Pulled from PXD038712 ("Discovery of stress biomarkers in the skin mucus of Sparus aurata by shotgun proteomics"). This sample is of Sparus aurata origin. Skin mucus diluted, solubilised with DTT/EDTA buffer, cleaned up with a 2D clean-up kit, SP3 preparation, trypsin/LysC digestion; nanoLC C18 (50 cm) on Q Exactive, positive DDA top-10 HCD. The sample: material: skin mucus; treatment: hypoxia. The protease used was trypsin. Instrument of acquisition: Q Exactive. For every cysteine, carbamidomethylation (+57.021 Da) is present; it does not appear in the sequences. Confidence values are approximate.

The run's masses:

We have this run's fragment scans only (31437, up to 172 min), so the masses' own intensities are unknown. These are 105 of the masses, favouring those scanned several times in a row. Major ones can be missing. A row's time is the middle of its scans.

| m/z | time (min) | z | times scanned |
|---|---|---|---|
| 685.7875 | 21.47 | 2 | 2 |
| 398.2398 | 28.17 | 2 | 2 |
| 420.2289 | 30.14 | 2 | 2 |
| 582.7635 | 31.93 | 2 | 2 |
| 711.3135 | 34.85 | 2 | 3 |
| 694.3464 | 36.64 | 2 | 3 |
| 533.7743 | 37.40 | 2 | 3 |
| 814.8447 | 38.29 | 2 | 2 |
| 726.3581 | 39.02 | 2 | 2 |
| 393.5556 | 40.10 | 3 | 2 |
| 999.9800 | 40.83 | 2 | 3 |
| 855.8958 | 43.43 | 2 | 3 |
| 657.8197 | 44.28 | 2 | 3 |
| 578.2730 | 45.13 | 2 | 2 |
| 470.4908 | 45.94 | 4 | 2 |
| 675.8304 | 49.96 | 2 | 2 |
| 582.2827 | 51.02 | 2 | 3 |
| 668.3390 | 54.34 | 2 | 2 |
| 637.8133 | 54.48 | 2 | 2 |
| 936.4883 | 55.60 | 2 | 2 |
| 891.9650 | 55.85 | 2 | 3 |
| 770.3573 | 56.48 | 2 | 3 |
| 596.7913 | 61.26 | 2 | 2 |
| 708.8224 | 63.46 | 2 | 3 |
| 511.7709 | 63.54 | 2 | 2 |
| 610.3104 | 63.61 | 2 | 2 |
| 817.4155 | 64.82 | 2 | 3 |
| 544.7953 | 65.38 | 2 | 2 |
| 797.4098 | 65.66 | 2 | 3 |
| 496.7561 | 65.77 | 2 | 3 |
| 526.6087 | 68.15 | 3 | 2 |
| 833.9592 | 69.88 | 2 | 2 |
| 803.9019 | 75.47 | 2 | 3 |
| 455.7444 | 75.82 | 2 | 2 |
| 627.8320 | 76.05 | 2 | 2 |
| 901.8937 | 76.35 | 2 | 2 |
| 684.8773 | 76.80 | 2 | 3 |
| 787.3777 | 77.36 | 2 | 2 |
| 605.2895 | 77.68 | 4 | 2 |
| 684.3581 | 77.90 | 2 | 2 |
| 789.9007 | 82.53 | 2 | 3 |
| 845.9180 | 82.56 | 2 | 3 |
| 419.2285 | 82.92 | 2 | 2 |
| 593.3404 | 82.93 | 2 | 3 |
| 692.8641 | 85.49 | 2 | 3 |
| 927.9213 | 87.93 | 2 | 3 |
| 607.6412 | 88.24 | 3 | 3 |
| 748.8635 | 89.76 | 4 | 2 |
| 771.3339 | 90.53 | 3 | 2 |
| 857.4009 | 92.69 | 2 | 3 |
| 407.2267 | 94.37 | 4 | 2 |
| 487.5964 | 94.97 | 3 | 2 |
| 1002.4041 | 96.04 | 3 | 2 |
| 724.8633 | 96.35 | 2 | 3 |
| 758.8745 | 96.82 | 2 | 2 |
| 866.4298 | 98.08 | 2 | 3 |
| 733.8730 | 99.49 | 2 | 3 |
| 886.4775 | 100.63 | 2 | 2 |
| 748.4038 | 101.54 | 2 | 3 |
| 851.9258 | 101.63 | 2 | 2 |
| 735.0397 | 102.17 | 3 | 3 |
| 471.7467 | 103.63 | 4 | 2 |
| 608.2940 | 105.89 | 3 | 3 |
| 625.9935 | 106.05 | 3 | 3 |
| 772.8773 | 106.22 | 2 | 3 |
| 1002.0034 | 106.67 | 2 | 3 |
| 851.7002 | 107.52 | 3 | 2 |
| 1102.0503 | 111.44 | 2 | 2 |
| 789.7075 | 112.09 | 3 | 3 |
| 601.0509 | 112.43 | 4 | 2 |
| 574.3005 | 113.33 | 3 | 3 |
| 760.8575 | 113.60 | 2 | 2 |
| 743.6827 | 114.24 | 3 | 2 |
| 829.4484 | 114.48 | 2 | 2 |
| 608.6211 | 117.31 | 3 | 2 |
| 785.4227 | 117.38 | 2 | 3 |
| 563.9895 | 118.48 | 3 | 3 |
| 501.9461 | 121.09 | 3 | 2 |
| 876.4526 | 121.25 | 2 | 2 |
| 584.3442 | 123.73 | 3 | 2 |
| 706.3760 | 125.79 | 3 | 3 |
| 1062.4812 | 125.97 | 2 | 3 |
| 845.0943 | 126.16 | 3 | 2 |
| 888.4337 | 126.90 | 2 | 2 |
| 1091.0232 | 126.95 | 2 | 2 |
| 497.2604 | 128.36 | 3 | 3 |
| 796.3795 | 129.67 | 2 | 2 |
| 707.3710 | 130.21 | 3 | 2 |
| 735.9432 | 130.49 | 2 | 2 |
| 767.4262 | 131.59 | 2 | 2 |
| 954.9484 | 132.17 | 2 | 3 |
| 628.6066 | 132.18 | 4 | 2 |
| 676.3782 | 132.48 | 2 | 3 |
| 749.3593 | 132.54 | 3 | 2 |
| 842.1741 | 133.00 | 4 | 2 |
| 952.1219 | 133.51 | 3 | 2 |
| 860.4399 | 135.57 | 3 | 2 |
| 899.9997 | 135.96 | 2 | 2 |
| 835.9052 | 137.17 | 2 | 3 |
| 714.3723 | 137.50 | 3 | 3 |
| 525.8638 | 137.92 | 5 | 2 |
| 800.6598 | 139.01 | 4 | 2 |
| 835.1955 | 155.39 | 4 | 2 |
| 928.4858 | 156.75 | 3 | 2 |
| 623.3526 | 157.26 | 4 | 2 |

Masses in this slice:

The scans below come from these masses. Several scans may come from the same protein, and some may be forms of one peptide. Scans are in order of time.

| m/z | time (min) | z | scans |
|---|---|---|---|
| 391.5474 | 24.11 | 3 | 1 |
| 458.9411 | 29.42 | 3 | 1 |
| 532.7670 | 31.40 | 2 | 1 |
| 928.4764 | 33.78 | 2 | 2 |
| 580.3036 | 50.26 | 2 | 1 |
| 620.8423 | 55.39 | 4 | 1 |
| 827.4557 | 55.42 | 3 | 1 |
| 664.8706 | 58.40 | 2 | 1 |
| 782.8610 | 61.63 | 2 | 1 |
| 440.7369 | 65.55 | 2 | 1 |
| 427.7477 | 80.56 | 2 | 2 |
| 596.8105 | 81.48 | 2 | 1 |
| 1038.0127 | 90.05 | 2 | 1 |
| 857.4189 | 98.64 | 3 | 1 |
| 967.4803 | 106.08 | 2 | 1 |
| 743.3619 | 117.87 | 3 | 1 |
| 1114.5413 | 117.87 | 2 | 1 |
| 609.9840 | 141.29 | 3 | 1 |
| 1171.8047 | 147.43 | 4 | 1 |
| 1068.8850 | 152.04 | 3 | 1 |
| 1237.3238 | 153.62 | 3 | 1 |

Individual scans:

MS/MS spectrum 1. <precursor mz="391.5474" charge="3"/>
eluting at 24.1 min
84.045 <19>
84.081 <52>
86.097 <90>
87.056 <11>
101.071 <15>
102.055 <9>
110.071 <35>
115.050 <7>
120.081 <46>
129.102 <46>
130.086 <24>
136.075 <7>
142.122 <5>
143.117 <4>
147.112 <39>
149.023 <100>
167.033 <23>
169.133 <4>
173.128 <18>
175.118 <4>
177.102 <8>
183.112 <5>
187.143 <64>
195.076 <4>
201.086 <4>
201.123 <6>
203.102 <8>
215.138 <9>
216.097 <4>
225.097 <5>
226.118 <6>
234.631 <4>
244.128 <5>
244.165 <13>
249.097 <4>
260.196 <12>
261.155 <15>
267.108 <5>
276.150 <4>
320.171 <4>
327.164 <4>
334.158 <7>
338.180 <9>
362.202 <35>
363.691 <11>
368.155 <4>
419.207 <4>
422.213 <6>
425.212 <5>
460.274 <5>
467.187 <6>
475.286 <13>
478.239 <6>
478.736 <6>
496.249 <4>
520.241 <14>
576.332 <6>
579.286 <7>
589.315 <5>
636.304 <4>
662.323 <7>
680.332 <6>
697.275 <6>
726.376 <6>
Assignment: SLHSATTITNK 99%
Source protein: Host cell factor 1 (hcfc1a, A0A671W5X0)
Identified fragments: 84.081 = immonium K-NH3; 86.097 = immonium L/I; 87.056 = immonium N; 110.071 = immonium H; 129.102 = y1-H2O; 130.086 = y1-NH3; 147.112 = y1; 173.128 = a2; 183.112 = b2-H2O; 201.123 = b2; 244.128 = y2-NH3; 261.155 = y2; 320.171 = b3-H2O; 338.180 = b3; 362.202 = y3; 425.212 = b4; 475.286 = y4; 478.239 = b5-H2O; 496.249 = b5; 576.332 = y5; 579.286 = b6-H2O; 680.332 = b7-H2O

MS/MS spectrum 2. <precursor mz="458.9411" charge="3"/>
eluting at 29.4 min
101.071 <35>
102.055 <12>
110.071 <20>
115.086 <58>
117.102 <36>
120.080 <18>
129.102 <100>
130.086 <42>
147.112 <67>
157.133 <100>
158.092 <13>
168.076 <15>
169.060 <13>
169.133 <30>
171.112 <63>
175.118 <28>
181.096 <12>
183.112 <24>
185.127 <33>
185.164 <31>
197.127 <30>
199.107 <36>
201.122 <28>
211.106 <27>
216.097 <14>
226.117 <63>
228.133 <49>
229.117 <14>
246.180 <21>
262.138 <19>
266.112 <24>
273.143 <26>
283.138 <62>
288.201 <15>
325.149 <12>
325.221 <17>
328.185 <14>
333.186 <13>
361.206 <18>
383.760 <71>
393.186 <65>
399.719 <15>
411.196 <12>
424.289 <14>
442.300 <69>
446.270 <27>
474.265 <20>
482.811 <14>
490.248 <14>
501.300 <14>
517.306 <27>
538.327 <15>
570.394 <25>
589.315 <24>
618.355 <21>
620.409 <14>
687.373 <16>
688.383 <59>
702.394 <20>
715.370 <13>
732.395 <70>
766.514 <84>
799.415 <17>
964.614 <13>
Assignment: QGPQPTPVKPVVK 99%
Source protein: Host cell factor 1 (hcfc1a, A0A671W5X0)
Identified fragments: 101.071 = a1; 129.102 = y1-H2O; 130.086 = y1-NH3; 147.112 = y1; 158.092 = a2; 168.076 = b2-H2O; 169.060 = b2-NH3; 246.180 = y2; 266.112 = b3-NH3; 283.138 = b3; 325.221 = int PVK; 383.760 = y7^2; 393.186 = b4-H2O; 411.196 = b4; 424.289 = y4-H2O; 442.300 = y4; 482.811 = y9^2; 538.327 = y10-NH3^2; 570.394 = y5; 620.409 = int PVKPVV; 766.514 = y7; 964.614 = y9

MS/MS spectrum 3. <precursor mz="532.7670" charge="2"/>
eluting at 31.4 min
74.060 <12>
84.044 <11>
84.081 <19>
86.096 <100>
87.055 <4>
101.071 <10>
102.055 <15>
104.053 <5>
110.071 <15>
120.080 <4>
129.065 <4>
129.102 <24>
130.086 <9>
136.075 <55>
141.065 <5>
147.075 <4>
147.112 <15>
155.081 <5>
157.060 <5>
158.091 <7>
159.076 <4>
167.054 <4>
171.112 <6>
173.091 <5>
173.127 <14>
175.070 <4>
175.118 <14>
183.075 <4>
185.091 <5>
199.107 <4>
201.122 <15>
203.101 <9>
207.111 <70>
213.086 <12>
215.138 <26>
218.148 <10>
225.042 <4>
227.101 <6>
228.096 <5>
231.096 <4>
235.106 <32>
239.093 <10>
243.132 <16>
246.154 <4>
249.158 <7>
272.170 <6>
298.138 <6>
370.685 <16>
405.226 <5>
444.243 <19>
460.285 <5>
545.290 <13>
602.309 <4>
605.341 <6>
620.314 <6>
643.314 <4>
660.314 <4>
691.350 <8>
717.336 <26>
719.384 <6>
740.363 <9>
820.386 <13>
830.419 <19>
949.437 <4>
Assignment: AYLGDTPEAK 99%
Source protein: GRB10 interacting GYF protein 2 (GIGYF2, A0A671Z0I3)
Identified fragments: 74.060 = immonium T; 84.044 = immonium E-H2O; 84.081 = immonium K-NH3; 86.096 = immonium L/I; 102.055 = immonium E; 129.102 = y1-H2O; 130.086 = y1-NH3; 136.075 = immonium Y; 147.112 = y1; 171.112 = int LG; 199.107 = int TP; 201.122 = y2-NH3; 207.111 = a2; 218.148 = y2; 227.101 = int PE; 235.106 = b2; 298.138 = int PEA; 444.243 = y4; 545.290 = y5; 660.314 = y6; 717.336 = y7; 830.419 = y8

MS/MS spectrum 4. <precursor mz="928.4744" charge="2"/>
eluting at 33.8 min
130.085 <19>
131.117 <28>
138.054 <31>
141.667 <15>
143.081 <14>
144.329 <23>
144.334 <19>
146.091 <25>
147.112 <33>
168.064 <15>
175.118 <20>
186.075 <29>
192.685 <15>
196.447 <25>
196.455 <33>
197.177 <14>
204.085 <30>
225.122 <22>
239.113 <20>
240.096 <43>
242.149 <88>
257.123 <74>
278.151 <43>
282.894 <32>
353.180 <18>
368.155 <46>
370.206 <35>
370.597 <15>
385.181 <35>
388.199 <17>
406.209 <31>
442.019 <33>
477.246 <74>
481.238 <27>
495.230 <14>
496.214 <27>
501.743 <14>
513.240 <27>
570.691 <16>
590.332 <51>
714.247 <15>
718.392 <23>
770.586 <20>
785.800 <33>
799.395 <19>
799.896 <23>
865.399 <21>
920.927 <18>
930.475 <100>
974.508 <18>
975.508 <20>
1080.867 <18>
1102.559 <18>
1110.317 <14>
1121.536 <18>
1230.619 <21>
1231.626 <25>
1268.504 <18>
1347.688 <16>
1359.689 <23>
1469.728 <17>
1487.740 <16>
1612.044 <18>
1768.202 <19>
Assignment: LQQQQQQQQQLAQMK 99%
Source protein: GRB10 interacting GYF protein 2 (GIGYF2, A0A671Z0I3)
Identified fragments: 130.085 = y1-NH3; 147.112 = y1; 225.122 = b2-NH3; 242.149 = b2; 278.151 = y2; 353.180 = b3-NH3; 370.206 = b3; 385.181 = int QQQ; 388.199 = y3-H2O; 406.209 = y3; 477.246 = y4; 481.238 = b4-NH3; 513.240 = int QQQQ; 590.332 = y5; 718.392 = y6; 974.508 = y8; 975.508 = y8+i; 1102.559 = y9; 1121.536 = b9-NH3; 1230.619 = y10; 1231.626 = y10+i

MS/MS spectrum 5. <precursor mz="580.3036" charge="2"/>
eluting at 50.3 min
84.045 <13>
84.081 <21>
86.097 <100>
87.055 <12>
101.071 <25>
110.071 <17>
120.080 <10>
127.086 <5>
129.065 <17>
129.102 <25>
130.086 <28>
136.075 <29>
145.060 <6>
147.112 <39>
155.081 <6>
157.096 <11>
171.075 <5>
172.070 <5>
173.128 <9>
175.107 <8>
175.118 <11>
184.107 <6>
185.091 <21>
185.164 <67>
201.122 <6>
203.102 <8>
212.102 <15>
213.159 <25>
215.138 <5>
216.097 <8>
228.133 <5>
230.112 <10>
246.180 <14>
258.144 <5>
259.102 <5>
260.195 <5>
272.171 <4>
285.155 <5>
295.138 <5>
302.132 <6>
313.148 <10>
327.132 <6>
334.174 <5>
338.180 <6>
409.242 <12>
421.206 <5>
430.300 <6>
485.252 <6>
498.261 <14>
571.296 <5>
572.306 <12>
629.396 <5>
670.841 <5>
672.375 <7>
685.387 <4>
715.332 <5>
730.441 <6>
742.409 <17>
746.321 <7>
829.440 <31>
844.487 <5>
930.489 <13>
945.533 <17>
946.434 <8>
Assignment: no peptide assigned

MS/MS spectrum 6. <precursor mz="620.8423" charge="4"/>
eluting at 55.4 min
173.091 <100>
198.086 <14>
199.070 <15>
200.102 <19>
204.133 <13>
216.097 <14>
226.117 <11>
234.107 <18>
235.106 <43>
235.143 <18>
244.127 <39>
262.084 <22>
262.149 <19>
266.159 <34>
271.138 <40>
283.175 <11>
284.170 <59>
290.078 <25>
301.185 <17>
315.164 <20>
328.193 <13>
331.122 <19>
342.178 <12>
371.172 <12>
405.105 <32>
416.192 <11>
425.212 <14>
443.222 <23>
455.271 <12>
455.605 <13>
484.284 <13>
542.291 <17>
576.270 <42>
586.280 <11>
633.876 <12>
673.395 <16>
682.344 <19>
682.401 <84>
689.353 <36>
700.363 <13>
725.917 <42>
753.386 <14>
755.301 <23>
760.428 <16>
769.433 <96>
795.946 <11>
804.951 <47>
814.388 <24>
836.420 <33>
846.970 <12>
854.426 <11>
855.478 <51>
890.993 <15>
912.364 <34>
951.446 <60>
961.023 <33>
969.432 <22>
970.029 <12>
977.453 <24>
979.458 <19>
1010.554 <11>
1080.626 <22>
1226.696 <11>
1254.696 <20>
Assignment: TAAAQVGTATASSPTTTRPIITVHK 99%
Source protein: Host cell factor 1 (hcfc1a, A0A671W5X0)
Identified fragments: 173.091 = b2; 200.102 = int AQ; 226.117 = b3-H2O; 244.127 = b3; 266.159 = y2-H2O; 271.138 = int AAQ; 284.170 = y2; 315.164 = b4; 342.178 = int AAAQ; 425.212 = b5-H2O; 443.222 = b5; 455.271 = y12^3; 455.605 = y12^3+i; 484.284 = y4; 542.291 = b6; 633.876 = y11^2; 673.395 = y12-H2O^2; 682.344 = b8-H2O; 682.401 = y12^2; 700.363 = b8; 725.917 = y13^2; 753.386 = b9-H2O; 760.428 = y14-H2O^2; 769.433 = y14^2; 795.946 = y15-H2O^2; 804.951 = y15^2; 846.970 = y16-NH3^2; 854.426 = b10-H2O; 855.478 = y16^2; 890.993 = y17^2; 961.023 = y19-H2O^2; 970.029 = y19^2; 1010.554 = y20-H2O^2

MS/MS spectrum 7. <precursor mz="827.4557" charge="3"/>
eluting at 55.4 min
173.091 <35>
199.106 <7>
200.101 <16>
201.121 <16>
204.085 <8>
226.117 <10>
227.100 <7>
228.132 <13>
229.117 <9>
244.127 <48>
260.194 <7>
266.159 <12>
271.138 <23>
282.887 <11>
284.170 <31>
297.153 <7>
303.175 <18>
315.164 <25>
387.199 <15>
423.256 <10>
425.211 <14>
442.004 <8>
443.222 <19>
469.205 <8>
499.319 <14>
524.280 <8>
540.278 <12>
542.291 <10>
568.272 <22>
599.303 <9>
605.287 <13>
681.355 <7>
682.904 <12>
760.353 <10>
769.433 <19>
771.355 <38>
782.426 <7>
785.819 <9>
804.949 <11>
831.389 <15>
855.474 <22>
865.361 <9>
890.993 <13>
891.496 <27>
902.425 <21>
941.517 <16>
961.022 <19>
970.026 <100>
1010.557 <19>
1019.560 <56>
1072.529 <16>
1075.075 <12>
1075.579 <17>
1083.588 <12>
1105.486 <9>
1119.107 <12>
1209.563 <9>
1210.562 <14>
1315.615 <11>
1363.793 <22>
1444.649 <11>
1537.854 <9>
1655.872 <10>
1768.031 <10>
Same neutral mass as scan 6, at another charge and at about the same time. Shared peaks include that scan's b5, b6, y2, y14^2, y15^2, y16^2, y17^2 and y19^2.
Assignment: TAAAQVGTATASSPTTTRPIITVHK 99%
Source protein: Host cell factor 1 (hcfc1a, A0A671W5X0)
Identified fragments: 173.091 = b2; 199.106 = int PT; 200.101 = int AQ; 201.121 = int TV; 226.117 = b3-H2O; 228.132 = int QV; 244.127 = b3; 266.159 = y2-H2O; 271.138 = int AAQ; 284.170 = y2; 297.153 = b4-H2O; 315.164 = b4; 425.211 = b5-H2O; 443.222 = b5; 524.280 = b6-H2O; 542.291 = b6; 769.433 = y14^2; 804.949 = y15^2; 855.474 = y16^2; 890.993 = y17^2; 891.496 = y17^2+i; 941.517 = y18^2; 961.022 = y19-H2O^2; 970.026 = y19^2; 1010.557 = y20-H2O^2; 1019.560 = y20^2; 1075.075 = y21-NH3^2; 1075.579 = y21-NH3^2+i; 1083.588 = y21^2; 1119.107 = y22^2; 1363.793 = y12; 1537.854 = y14

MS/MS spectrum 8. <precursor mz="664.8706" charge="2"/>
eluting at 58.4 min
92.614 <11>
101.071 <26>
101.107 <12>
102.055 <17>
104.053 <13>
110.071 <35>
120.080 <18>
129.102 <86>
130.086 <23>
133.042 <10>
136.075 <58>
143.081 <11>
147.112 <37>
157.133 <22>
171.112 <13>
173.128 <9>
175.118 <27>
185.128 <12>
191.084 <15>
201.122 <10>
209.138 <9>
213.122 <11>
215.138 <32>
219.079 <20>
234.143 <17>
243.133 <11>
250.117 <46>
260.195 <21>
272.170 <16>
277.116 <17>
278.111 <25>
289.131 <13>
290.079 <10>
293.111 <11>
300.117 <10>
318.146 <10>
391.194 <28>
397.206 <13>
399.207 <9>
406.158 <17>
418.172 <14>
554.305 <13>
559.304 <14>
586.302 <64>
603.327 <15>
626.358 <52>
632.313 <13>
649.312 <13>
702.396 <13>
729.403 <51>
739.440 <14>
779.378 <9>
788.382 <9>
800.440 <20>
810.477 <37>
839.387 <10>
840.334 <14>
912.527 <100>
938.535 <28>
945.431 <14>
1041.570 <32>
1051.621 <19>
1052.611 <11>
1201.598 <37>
Assignment: NYLQALPEKPR 99%
Source protein: Mitogen-activated protein kinase (MAPK3, A0A671UCI2)
Identified fragments: 101.071 = immonium Q; 101.107 = immonium K; 102.055 = immonium E; 136.075 = immonium Y; 175.118 = y1; 250.117 = a2; 272.170 = y2; 278.111 = b2; 391.194 = b3; 626.358 = y5; 739.440 = y6; 810.477 = y7; 938.535 = y8; 1051.621 = y9
Probable co-eluting peptide: KCEPIVMTVPR/2 at m/z 665.35, with 289.131 = b2; 418.172 = b3; 603.327 = y5; 702.396 = y6; 912.527 = y8; 1041.570 = y9; 1201.598 = y10

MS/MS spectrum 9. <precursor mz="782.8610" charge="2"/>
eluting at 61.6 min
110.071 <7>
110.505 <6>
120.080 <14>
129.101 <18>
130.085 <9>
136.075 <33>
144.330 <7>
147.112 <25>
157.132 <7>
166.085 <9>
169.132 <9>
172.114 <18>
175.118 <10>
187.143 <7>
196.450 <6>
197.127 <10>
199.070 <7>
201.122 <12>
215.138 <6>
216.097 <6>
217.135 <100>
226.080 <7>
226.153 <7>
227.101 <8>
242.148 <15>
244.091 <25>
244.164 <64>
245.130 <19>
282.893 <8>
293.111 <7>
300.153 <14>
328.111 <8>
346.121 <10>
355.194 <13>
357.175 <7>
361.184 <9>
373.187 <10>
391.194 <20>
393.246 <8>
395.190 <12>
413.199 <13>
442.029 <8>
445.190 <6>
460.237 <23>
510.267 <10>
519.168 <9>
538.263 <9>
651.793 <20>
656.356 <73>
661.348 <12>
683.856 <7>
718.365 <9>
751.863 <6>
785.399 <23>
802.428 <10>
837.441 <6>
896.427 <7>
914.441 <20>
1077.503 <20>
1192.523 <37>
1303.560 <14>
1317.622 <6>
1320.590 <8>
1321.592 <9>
Assignment: MLQDYEEPVSEPK 99%
Source protein: PDZ and LIM domain protein 4 (PDLIM4, A0A671X9F8)
Identified fragments: 129.101 = y1-H2O; 130.085 = y1-NH3; 136.075 = immonium Y; 147.112 = y1; 169.132 = int PV-CO; 197.127 = int PV; 216.097 = int QD-CO; 217.135 = a2; 226.153 = y2-H2O; 227.101 = int EP; 242.148 = int LQ; 244.091 = int QD; 244.164 = y2; 245.130 = b2; 293.111 = int YE; 355.194 = y3-H2O; 357.175 = int LQD; 373.187 = b3; 413.199 = int EPVS; 460.237 = y4; 651.793 = y11-H2O^2; 656.356 = y6; 785.399 = y7; 896.427 = y8-H2O; 914.441 = y8; 1077.503 = y9; 1320.590 = y11; 1321.592 = y11+i

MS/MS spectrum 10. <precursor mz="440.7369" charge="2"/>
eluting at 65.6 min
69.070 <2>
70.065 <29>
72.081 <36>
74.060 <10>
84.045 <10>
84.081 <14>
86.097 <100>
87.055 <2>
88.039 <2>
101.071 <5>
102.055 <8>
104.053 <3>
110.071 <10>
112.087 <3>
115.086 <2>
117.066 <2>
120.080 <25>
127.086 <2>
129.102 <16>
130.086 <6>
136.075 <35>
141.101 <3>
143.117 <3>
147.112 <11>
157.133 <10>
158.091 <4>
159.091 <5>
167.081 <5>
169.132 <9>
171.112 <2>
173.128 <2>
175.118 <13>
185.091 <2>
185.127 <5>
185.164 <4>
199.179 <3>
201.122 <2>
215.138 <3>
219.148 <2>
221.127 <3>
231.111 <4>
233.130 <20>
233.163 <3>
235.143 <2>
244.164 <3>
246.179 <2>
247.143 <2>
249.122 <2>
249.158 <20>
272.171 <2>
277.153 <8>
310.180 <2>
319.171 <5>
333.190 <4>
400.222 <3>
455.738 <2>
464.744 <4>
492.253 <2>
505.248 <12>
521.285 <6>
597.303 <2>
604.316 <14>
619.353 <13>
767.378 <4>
Assignment: LYVWSGR 98%
Source protein: Host cell factor 1 (hcfc1a, A0A671W5X0)
Identified fragments: 72.081 = immonium V; 86.097 = immonium L/I; 112.087 = immonium R-NH3; 136.075 = immonium Y; 158.091 = y1-NH3; 159.091 = immonium W; 175.118 = y1; 249.158 = a2; 277.153 = b2; 319.171 = y3; 505.248 = y4; 604.316 = y5; 767.378 = y6

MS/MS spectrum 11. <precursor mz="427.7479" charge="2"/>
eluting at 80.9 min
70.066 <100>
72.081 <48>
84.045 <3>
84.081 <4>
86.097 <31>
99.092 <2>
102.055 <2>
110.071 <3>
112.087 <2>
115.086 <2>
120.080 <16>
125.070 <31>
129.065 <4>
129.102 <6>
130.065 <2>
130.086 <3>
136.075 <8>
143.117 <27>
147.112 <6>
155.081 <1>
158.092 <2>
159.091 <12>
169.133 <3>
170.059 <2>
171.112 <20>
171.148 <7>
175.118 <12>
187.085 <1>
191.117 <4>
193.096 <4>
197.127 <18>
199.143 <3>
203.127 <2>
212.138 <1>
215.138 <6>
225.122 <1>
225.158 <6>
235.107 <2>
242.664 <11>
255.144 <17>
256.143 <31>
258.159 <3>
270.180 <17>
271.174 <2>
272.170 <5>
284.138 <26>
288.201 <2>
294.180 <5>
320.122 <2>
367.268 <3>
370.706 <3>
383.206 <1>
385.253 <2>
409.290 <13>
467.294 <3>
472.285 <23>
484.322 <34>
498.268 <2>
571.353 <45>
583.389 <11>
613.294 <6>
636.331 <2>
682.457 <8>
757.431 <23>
Assignment: not identified

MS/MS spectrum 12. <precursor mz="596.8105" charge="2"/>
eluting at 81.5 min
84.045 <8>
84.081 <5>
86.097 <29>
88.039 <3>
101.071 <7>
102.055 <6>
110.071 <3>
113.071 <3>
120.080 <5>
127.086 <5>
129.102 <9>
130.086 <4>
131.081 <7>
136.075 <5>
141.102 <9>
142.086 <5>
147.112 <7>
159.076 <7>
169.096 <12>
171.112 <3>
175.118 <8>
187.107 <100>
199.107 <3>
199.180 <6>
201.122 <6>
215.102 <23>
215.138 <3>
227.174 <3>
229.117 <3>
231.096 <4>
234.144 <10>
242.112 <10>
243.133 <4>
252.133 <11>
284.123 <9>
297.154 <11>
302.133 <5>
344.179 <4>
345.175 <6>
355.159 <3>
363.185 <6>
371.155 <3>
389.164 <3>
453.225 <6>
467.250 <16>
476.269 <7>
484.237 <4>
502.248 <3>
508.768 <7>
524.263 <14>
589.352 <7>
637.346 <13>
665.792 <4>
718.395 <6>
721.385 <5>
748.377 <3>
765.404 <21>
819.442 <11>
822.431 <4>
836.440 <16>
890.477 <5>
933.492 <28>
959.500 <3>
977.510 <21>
Assignment: ASTPAQLAFMR 99%
Source protein: Host cell factor 1 (hcfc1a, A0A671W5X0)
Identified fragments: 84.045 = immonium Q-NH3; 86.097 = immonium L/I; 101.071 = immonium Q; 120.080 = immonium F; 131.081 = a2; 159.076 = b2; 175.118 = y1; 242.112 = b3-H2O; 297.154 = int PAQ; 453.225 = y3; 467.250 = y8^2; 508.768 = y9-H2O^2; 524.263 = y4; 637.346 = y5; 748.377 = y6-NH3; 765.404 = y6; 836.440 = y7; 933.492 = y8
Probable co-eluting peptide: DVSATELLESK/2 at m/z 596.31, with 147.112 = y1; 215.102 = b2; 234.144 = y2; 302.133 = b3; 363.185 = y3; 476.269 = y4; 589.352 = y5; 718.395 = y6; 819.442 = y7; 890.477 = y8; 977.510 = y9

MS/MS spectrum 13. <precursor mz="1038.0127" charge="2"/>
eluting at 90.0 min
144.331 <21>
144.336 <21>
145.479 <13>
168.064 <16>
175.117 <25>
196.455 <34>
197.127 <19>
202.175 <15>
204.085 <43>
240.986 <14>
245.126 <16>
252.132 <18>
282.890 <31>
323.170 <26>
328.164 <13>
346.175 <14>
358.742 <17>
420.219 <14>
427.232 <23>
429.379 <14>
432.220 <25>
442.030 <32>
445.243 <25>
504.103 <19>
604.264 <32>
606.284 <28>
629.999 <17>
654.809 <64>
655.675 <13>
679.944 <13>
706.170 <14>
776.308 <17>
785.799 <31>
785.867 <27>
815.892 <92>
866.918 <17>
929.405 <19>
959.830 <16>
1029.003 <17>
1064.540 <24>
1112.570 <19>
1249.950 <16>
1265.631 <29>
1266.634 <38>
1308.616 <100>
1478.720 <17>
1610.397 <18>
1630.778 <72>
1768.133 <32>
Assignment: VPFTPGPAPPPLQGDGDQER 90%
Source protein: GRB10 interacting GYF protein 2 (GIGYF2, A0A671Z0I3)
Identified fragments: 175.117 = y1; 197.127 = b2; 245.126 = int PF; 252.132 = int PGP; 323.170 = int PGPA; 328.164 = int PFT-H2O; 346.175 = int PFT; 427.232 = b4-H2O; 432.220 = y3; 445.243 = b4; 604.264 = y5; 606.284 = y11^2; 654.809 = y12^2; 776.308 = y7; 815.892 = y16^2; 1029.003 = precursor-H2O^2; 1308.616 = y12; 1630.778 = y16

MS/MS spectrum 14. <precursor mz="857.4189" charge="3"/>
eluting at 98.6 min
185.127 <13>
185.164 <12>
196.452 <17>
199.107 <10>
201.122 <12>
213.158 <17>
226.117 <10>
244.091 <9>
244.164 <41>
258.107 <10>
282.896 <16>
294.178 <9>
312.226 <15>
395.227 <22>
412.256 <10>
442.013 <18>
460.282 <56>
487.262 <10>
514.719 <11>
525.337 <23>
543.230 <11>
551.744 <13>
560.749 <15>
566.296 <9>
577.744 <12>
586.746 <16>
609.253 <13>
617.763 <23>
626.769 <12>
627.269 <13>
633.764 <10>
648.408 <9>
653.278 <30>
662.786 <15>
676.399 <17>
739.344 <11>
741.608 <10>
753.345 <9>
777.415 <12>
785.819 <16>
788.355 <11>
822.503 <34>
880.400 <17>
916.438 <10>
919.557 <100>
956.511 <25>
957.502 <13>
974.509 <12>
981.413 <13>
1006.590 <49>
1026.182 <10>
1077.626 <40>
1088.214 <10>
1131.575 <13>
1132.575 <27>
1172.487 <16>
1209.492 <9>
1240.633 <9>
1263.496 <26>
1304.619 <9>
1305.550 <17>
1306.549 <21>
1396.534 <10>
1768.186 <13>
Assignment: ALSGGGGSGSGGGGSGCMVASPPLSPALPK 90%
Source protein: GRB10 interacting GYF protein 2 (GIGYF2, A0A671Z0I3)
Identified fragments: 185.127 = b2; 244.164 = y2; 395.227 = int SPPL; 460.282 = y9^2; 525.337 = y5; 788.355 = b11; 822.503 = y8; 919.557 = y9; 1006.590 = y10; 1077.626 = y11; 1263.496 = b17

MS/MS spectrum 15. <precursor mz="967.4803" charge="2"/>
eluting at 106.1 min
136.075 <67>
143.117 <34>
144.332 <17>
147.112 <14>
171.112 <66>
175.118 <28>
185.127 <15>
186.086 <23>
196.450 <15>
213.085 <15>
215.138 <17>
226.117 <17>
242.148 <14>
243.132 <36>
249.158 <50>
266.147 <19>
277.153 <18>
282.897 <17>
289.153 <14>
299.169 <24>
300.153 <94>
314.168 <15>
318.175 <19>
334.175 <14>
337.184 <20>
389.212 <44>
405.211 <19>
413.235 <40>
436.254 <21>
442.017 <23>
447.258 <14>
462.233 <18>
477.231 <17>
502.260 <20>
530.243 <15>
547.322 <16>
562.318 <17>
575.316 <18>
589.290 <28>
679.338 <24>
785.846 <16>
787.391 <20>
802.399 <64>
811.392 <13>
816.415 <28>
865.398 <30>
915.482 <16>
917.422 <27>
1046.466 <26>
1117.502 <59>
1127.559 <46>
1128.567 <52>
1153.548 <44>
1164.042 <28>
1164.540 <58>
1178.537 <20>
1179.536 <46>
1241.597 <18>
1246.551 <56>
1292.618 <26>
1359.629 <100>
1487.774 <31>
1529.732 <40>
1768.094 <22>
Assignment: YLQGILEAEDGGVSPTER 99%
Source protein: PDZ and LIM domain protein 4 (PDLIM4, A0A671X9F8)
Identified fragments: 136.075 = immonium Y; 175.118 = y1; 249.158 = a2; 277.153 = b2; 299.169 = int LQG; 314.168 = int LEA; 405.211 = b3; 413.235 = int GILE; 462.233 = b4; 502.260 = y4; 547.322 = a5; 575.316 = b5; 589.290 = y5; 802.399 = y8; 917.422 = y9; 1046.466 = y10; 1117.502 = y11; 1246.551 = y12; 1359.629 = y13; 1529.732 = b15

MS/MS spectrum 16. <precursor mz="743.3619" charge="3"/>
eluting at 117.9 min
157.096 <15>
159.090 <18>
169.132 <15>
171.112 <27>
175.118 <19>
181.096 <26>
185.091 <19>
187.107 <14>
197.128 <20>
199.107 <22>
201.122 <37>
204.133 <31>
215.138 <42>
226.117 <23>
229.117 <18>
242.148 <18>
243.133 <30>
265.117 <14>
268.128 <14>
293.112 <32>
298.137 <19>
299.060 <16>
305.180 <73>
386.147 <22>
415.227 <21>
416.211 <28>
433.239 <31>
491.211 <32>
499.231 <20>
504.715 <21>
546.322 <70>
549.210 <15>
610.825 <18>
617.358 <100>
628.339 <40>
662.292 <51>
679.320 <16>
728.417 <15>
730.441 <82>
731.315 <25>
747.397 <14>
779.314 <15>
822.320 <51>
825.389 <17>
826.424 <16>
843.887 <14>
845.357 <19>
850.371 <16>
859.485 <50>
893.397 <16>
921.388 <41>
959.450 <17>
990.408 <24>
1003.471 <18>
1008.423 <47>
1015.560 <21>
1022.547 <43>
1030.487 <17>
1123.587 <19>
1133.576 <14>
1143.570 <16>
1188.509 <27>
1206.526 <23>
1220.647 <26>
Assignment: YPQCLCVSPTYELALQTGK 95%
Source protein: RNA helicase (DDX19B, A0A671WUJ4)
Identified fragments: 157.096 = int SP-CO; 171.112 = int PT-CO; 181.096 = int PT-H2O; 185.091 = int SP; 187.107 = y2-NH3; 199.107 = int PT; 204.133 = y2; 215.138 = int EL-CO; 226.117 = int PQ; 242.148 = int LQ; 243.133 = int EL; 265.117 = int TY; 293.112 = int YE; 305.180 = y3; 386.147 = int PQC; 415.227 = y4-H2O; 416.211 = y4-NH3; 433.239 = y4; 491.211 = int PTYE; 499.231 = int PQCL; 546.322 = y5; 549.210 = b4; 610.825 = y11^2; 617.358 = y6; 662.292 = b5; 730.441 = y7; 822.320 = b6; 859.485 = y8; 893.397 = a7; 921.388 = b7; 990.408 = b8-H2O; 1008.423 = b8; 1022.547 = y9; 1123.587 = y10; 1188.509 = b10-H2O; 1206.526 = b10; 1220.647 = y11

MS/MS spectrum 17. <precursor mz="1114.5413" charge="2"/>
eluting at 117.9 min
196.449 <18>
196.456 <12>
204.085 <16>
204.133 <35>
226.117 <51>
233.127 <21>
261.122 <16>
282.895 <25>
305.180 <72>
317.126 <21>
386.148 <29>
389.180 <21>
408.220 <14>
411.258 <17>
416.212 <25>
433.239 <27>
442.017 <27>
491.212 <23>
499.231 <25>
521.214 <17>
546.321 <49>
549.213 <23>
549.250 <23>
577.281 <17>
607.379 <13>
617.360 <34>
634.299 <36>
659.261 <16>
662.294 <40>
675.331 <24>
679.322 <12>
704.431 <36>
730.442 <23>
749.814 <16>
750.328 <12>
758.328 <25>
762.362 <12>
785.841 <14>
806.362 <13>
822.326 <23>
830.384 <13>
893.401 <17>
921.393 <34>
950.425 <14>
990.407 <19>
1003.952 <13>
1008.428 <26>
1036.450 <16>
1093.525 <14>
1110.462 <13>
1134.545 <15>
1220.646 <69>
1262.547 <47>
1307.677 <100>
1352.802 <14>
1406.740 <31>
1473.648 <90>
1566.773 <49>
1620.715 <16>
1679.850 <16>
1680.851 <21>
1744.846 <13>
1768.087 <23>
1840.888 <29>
The same neutral mass as scan 16, in a different charge state and at about the same time. Shared peaks include that scan's b8, y2, y3, y4, y5, y6, y7 and y11.
Assignment: YPQCLCVSPTYELALQTGK 99%
Source protein: RNA helicase (DDX19B, A0A671WUJ4)
Identified fragments: 204.133 = y2; 226.117 = int PQ; 233.127 = a2; 261.122 = b2; 305.180 = y3; 386.148 = int PQC; 389.180 = b3; 416.212 = y4-NH3; 433.239 = y4; 491.212 = int PTYE; 499.231 = int PQCL; 521.214 = a4; 546.321 = y5; 549.213 = b4; 617.360 = y6; 634.299 = a5; 659.261 = int PQCLC; 662.294 = b5; 675.331 = int PTYELA; 730.442 = y7; 758.328 = int PQCLCV; 822.326 = b6; 893.401 = a7; 921.393 = b7; 990.407 = b8-H2O; 1008.428 = b8; 1220.646 = y11; 1307.677 = y12; 1406.740 = y13; 1566.773 = y14; 1679.850 = y15; 1680.851 = y15+i

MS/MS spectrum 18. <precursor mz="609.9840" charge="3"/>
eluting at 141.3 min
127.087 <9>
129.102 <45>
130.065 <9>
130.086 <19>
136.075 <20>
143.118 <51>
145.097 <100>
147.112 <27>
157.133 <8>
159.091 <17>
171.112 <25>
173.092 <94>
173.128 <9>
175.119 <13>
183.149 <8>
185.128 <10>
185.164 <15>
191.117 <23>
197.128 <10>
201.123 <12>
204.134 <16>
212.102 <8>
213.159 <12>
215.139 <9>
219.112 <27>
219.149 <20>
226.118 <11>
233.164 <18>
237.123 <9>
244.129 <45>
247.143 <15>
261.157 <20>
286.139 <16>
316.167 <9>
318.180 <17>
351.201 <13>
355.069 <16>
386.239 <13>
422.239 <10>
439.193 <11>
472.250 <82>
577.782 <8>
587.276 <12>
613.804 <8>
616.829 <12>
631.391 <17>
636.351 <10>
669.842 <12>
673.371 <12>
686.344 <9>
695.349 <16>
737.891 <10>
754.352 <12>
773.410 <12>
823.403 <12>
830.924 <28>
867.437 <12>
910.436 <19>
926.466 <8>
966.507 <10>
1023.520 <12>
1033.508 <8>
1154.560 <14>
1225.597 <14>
Assignment: TAAFVLAMLSHVDPNNK 99%
Source protein: RNA helicase (DDX19B, A0A671WUJ4)
Identified fragments: 129.102 = y1-H2O; 130.086 = y1-NH3; 145.097 = a2; 147.112 = y1; 157.133 = int LA-CO; 173.092 = b2; 173.128 = int LS-CO; 185.128 = int LA; 185.164 = int VL-CO; 191.117 = int AF-CO; 201.123 = int LS; 212.102 = int PN; 213.159 = int VL; 219.112 = int AF; 219.149 = int FV-CO; 226.118 = b3-H2O; 244.129 = b3; 247.143 = int FV; 261.157 = y2; 316.167 = int LAM; 318.180 = int AFV; 439.193 = int SHVD; 472.250 = y4; 577.782 = y10^2; 587.276 = y5; 669.842 = y12^2; 686.344 = y6; 823.403 = y7; 910.436 = y8; 1023.520 = y9; 1154.560 = y10; 1225.597 = y11

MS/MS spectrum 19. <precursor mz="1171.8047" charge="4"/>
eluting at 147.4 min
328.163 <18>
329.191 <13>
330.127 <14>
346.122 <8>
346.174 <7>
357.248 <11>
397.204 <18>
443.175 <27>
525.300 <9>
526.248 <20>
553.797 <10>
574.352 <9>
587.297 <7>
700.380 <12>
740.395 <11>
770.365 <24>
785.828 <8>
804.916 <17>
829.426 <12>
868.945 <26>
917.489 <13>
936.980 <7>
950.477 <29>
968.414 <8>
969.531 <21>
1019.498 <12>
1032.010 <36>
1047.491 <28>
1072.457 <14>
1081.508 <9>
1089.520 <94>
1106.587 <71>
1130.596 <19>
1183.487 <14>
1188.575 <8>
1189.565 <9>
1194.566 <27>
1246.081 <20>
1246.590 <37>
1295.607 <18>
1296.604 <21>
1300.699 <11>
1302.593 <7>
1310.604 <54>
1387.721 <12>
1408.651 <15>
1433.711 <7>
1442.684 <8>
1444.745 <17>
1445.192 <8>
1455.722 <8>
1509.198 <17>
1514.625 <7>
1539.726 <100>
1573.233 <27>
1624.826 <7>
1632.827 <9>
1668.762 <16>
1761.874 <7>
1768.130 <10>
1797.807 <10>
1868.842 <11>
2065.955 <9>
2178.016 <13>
Assignment: RISVEEALAHPYLEQYYDPTDEPVAEEPFTFSMELDDLPK 99%
Source protein: Mitogen-activated protein kinase (MAPK3, A0A671UCI2)
Identified fragments: 328.163 = int PFT-H2O; 330.127 = int EEA; 346.122 = int TDE; 346.174 = int PFT; 357.248 = y3; 397.204 = int EPVA; 443.175 = int PTDE; 526.248 = int PVAEE; 553.797 = b10^2; 587.297 = y5; 700.380 = y6; 740.395 = b13^2; 770.365 = y13^2; 804.916 = b14^2; 829.426 = y7; 868.945 = b15^2; 950.477 = b16^2; 969.531 = b9; 1032.010 = b17^2; 1047.491 = y9; 1081.508 = b28^3; 1089.520 = b18^2; 1106.587 = b10; 1188.575 = b20^2; 1194.566 = y10; 1246.081 = b21^2; 1246.590 = b21^2+i; 1295.607 = y11; 1296.604 = y11+i; 1302.593 = y23-H2O^2; 1310.604 = b22^2; 1408.651 = b24^2; 1442.684 = y12; 1539.726 = y13; 1573.233 = b27^2; 1668.762 = y14; 1797.807 = y15; 1868.842 = y16; 2178.016 = b18
Probable co-eluting peptide: EGKPLPVILCDTMGLEESTGSGLNVDDISNILK/3 at m/z 1172.26, with 525.300 = b5; 574.352 = y5; 917.489 = y8; 1130.596 = y10; 1300.699 = y12; 1444.745 = y14; 1624.826 = b15; 1632.827 = y16; 1761.874 = y17

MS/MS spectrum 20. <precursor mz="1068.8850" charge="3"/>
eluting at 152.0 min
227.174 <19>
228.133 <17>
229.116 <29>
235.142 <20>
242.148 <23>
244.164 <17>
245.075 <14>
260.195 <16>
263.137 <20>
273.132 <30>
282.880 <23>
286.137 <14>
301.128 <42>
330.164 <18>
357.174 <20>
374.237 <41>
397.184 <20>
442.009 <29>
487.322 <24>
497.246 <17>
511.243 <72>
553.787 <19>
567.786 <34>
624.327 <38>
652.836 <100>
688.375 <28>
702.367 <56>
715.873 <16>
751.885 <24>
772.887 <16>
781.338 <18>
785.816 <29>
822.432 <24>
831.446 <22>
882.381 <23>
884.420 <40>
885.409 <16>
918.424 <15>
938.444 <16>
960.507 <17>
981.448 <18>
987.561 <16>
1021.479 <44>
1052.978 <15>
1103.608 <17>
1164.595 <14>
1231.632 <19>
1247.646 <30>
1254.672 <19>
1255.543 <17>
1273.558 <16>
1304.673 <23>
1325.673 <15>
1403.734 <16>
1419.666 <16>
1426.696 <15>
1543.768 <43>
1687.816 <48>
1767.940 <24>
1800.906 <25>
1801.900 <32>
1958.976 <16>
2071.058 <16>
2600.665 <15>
Assignment: HYLDQLNHILGVLGSPSQEDLNCIINLK selected as M+1 85%
Source protein: Mitogen-activated protein kinase (MAPK3, A0A671UCI2)
Identified fragments: 227.174 = int IL; 228.133 = int LN; 229.116 = int LD; 242.148 = int QL; 244.164 = y4^2; 245.075 = int ED; 260.195 = y2; 273.132 = a2; 301.128 = b2; 357.174 = int LDQ; 374.237 = y3; 487.322 = y4; 511.243 = b8^2; 567.786 = b9^2; 624.327 = b10^2; 652.836 = b11^2; 702.367 = b12^2; 822.432 = b15-NH3^2; 884.420 = b7; 987.561 = y8; 1021.479 = b8; 1231.632 = y10; 1247.646 = b10; 1304.673 = b11; 1403.734 = b12; 1543.768 = y13; 1687.816 = y15; 1800.906 = y16; 1801.900 = y16+i

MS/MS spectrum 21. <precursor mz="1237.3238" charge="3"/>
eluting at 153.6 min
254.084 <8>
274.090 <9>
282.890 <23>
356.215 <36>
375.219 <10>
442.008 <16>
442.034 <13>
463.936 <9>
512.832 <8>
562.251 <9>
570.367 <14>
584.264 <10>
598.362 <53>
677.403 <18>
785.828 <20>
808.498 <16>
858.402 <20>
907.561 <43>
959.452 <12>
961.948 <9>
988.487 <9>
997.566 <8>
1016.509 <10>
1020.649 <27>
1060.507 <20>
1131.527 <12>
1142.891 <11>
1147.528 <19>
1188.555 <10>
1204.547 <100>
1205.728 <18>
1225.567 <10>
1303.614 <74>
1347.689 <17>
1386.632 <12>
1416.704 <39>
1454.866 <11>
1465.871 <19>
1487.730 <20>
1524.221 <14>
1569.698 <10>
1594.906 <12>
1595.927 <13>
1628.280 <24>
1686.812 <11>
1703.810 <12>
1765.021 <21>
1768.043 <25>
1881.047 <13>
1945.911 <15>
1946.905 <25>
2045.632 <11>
Assignment: RIQSIPLVIGQFLEAVDQNTAIVGSTTGSNYYVR 90%
Source protein: 26S proteasome regulatory subunit 6B (PSMC4, A0A671Y2M8)
Identified fragments: 570.367 = a5; 598.362 = b5; 677.403 = b6-H2O; 808.498 = b7; 858.402 = y7; 907.561 = b8; 959.452 = y8; 1020.649 = b9; 1060.507 = y9; 1147.528 = y10; 1204.547 = y11; 1205.728 = b11; 1303.614 = y12; 1416.704 = y13; 1465.871 = b13; 1487.730 = y14; 1594.906 = b14; 1765.021 = b16; 1945.911 = y18; 1946.905 = y18+i

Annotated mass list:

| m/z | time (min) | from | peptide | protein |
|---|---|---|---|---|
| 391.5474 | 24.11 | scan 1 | SLHSATTITNK | hcfc1a |
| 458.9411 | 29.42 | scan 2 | QGPQPTPVKPVVK | hcfc1a |
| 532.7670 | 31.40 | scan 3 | AYLGDTPEAK | GIGYF2 |
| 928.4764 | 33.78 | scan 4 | LQQQQQQQQQLAQMK | GIGYF2 |
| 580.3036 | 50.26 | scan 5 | no label | - |
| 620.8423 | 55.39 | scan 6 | TAAAQVGTATASSPTTTRPIITVHK | hcfc1a |
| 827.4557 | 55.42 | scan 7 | TAAAQVGTATASSPTTTRPIITVHK | hcfc1a |
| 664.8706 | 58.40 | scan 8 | NYLQALPEKPR | MAPK3 |
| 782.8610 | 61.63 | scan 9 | MLQDYEEPVSEPK | PDLIM4 |
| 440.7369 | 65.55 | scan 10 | LYVWSGR | hcfc1a |
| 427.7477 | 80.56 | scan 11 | no label | - |
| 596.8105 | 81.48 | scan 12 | ASTPAQLAFMR | hcfc1a |
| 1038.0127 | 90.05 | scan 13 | VPFTPGPAPPPLQGDGDQER | GIGYF2 |
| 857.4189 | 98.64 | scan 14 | ALSGGGGSGSGGGGSGCMVASPPLSPALPK | GIGYF2 |
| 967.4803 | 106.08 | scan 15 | YLQGILEAEDGGVSPTER | PDLIM4 |
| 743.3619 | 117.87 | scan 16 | YPQCLCVSPTYELALQTGK | DDX19B |
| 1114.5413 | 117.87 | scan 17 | YPQCLCVSPTYELALQTGK | DDX19B |
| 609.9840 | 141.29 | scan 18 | TAAFVLAMLSHVDPNNK | DDX19B |
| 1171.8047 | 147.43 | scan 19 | RISVEEALAHPYLEQYYDPTDEPVAEEPFTFSMELDDLPK | MAPK3 |
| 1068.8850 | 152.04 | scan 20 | HYLDQLNHILGVLGSPSQEDLNCIINLK selected as M+1 | MAPK3 |
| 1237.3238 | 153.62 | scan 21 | RIQSIPLVIGQFLEAVDQNTAIVGSTTGSNYYVR | PSMC4 |

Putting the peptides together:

- Scans 1, 2, 6, 7, 10 and 12: 5 peptides of Host cell factor 1 (hcfc1a, A0A671W5X0). These scans cover residues 257-267, 335-341, 565-589, 1473-1485 and 1616-1626 of its 1711 residues.
- Scans 3, 4, 13 and 14: 4 peptides of GRB10 interacting GYF protein 2 (GIGYF2, A0A671Z0I3). These scans cover residues 65-94, 636-655, 969-983 and 1241-1250 of its 1353 residues.
- Scans 8, 19 and 20: 3 peptides of Mitogen-activated protein kinase (MAPK3, A0A671UCI2). These scans cover residues 262-289, 292-302 and 331-370 of its 394 residues.
- Scans 9 and 15: 2 peptides of PDZ and LIM domain protein 4 (PDLIM4, A0A671X9F8). These scans cover residues 253-265 and 272-289 of its 396 residues.
- Scans 16, 17 and 18: 2 peptides of RNA helicase (DDX19B, A0A671WUJ4). These scans cover residues 156-191 of its 490 residues.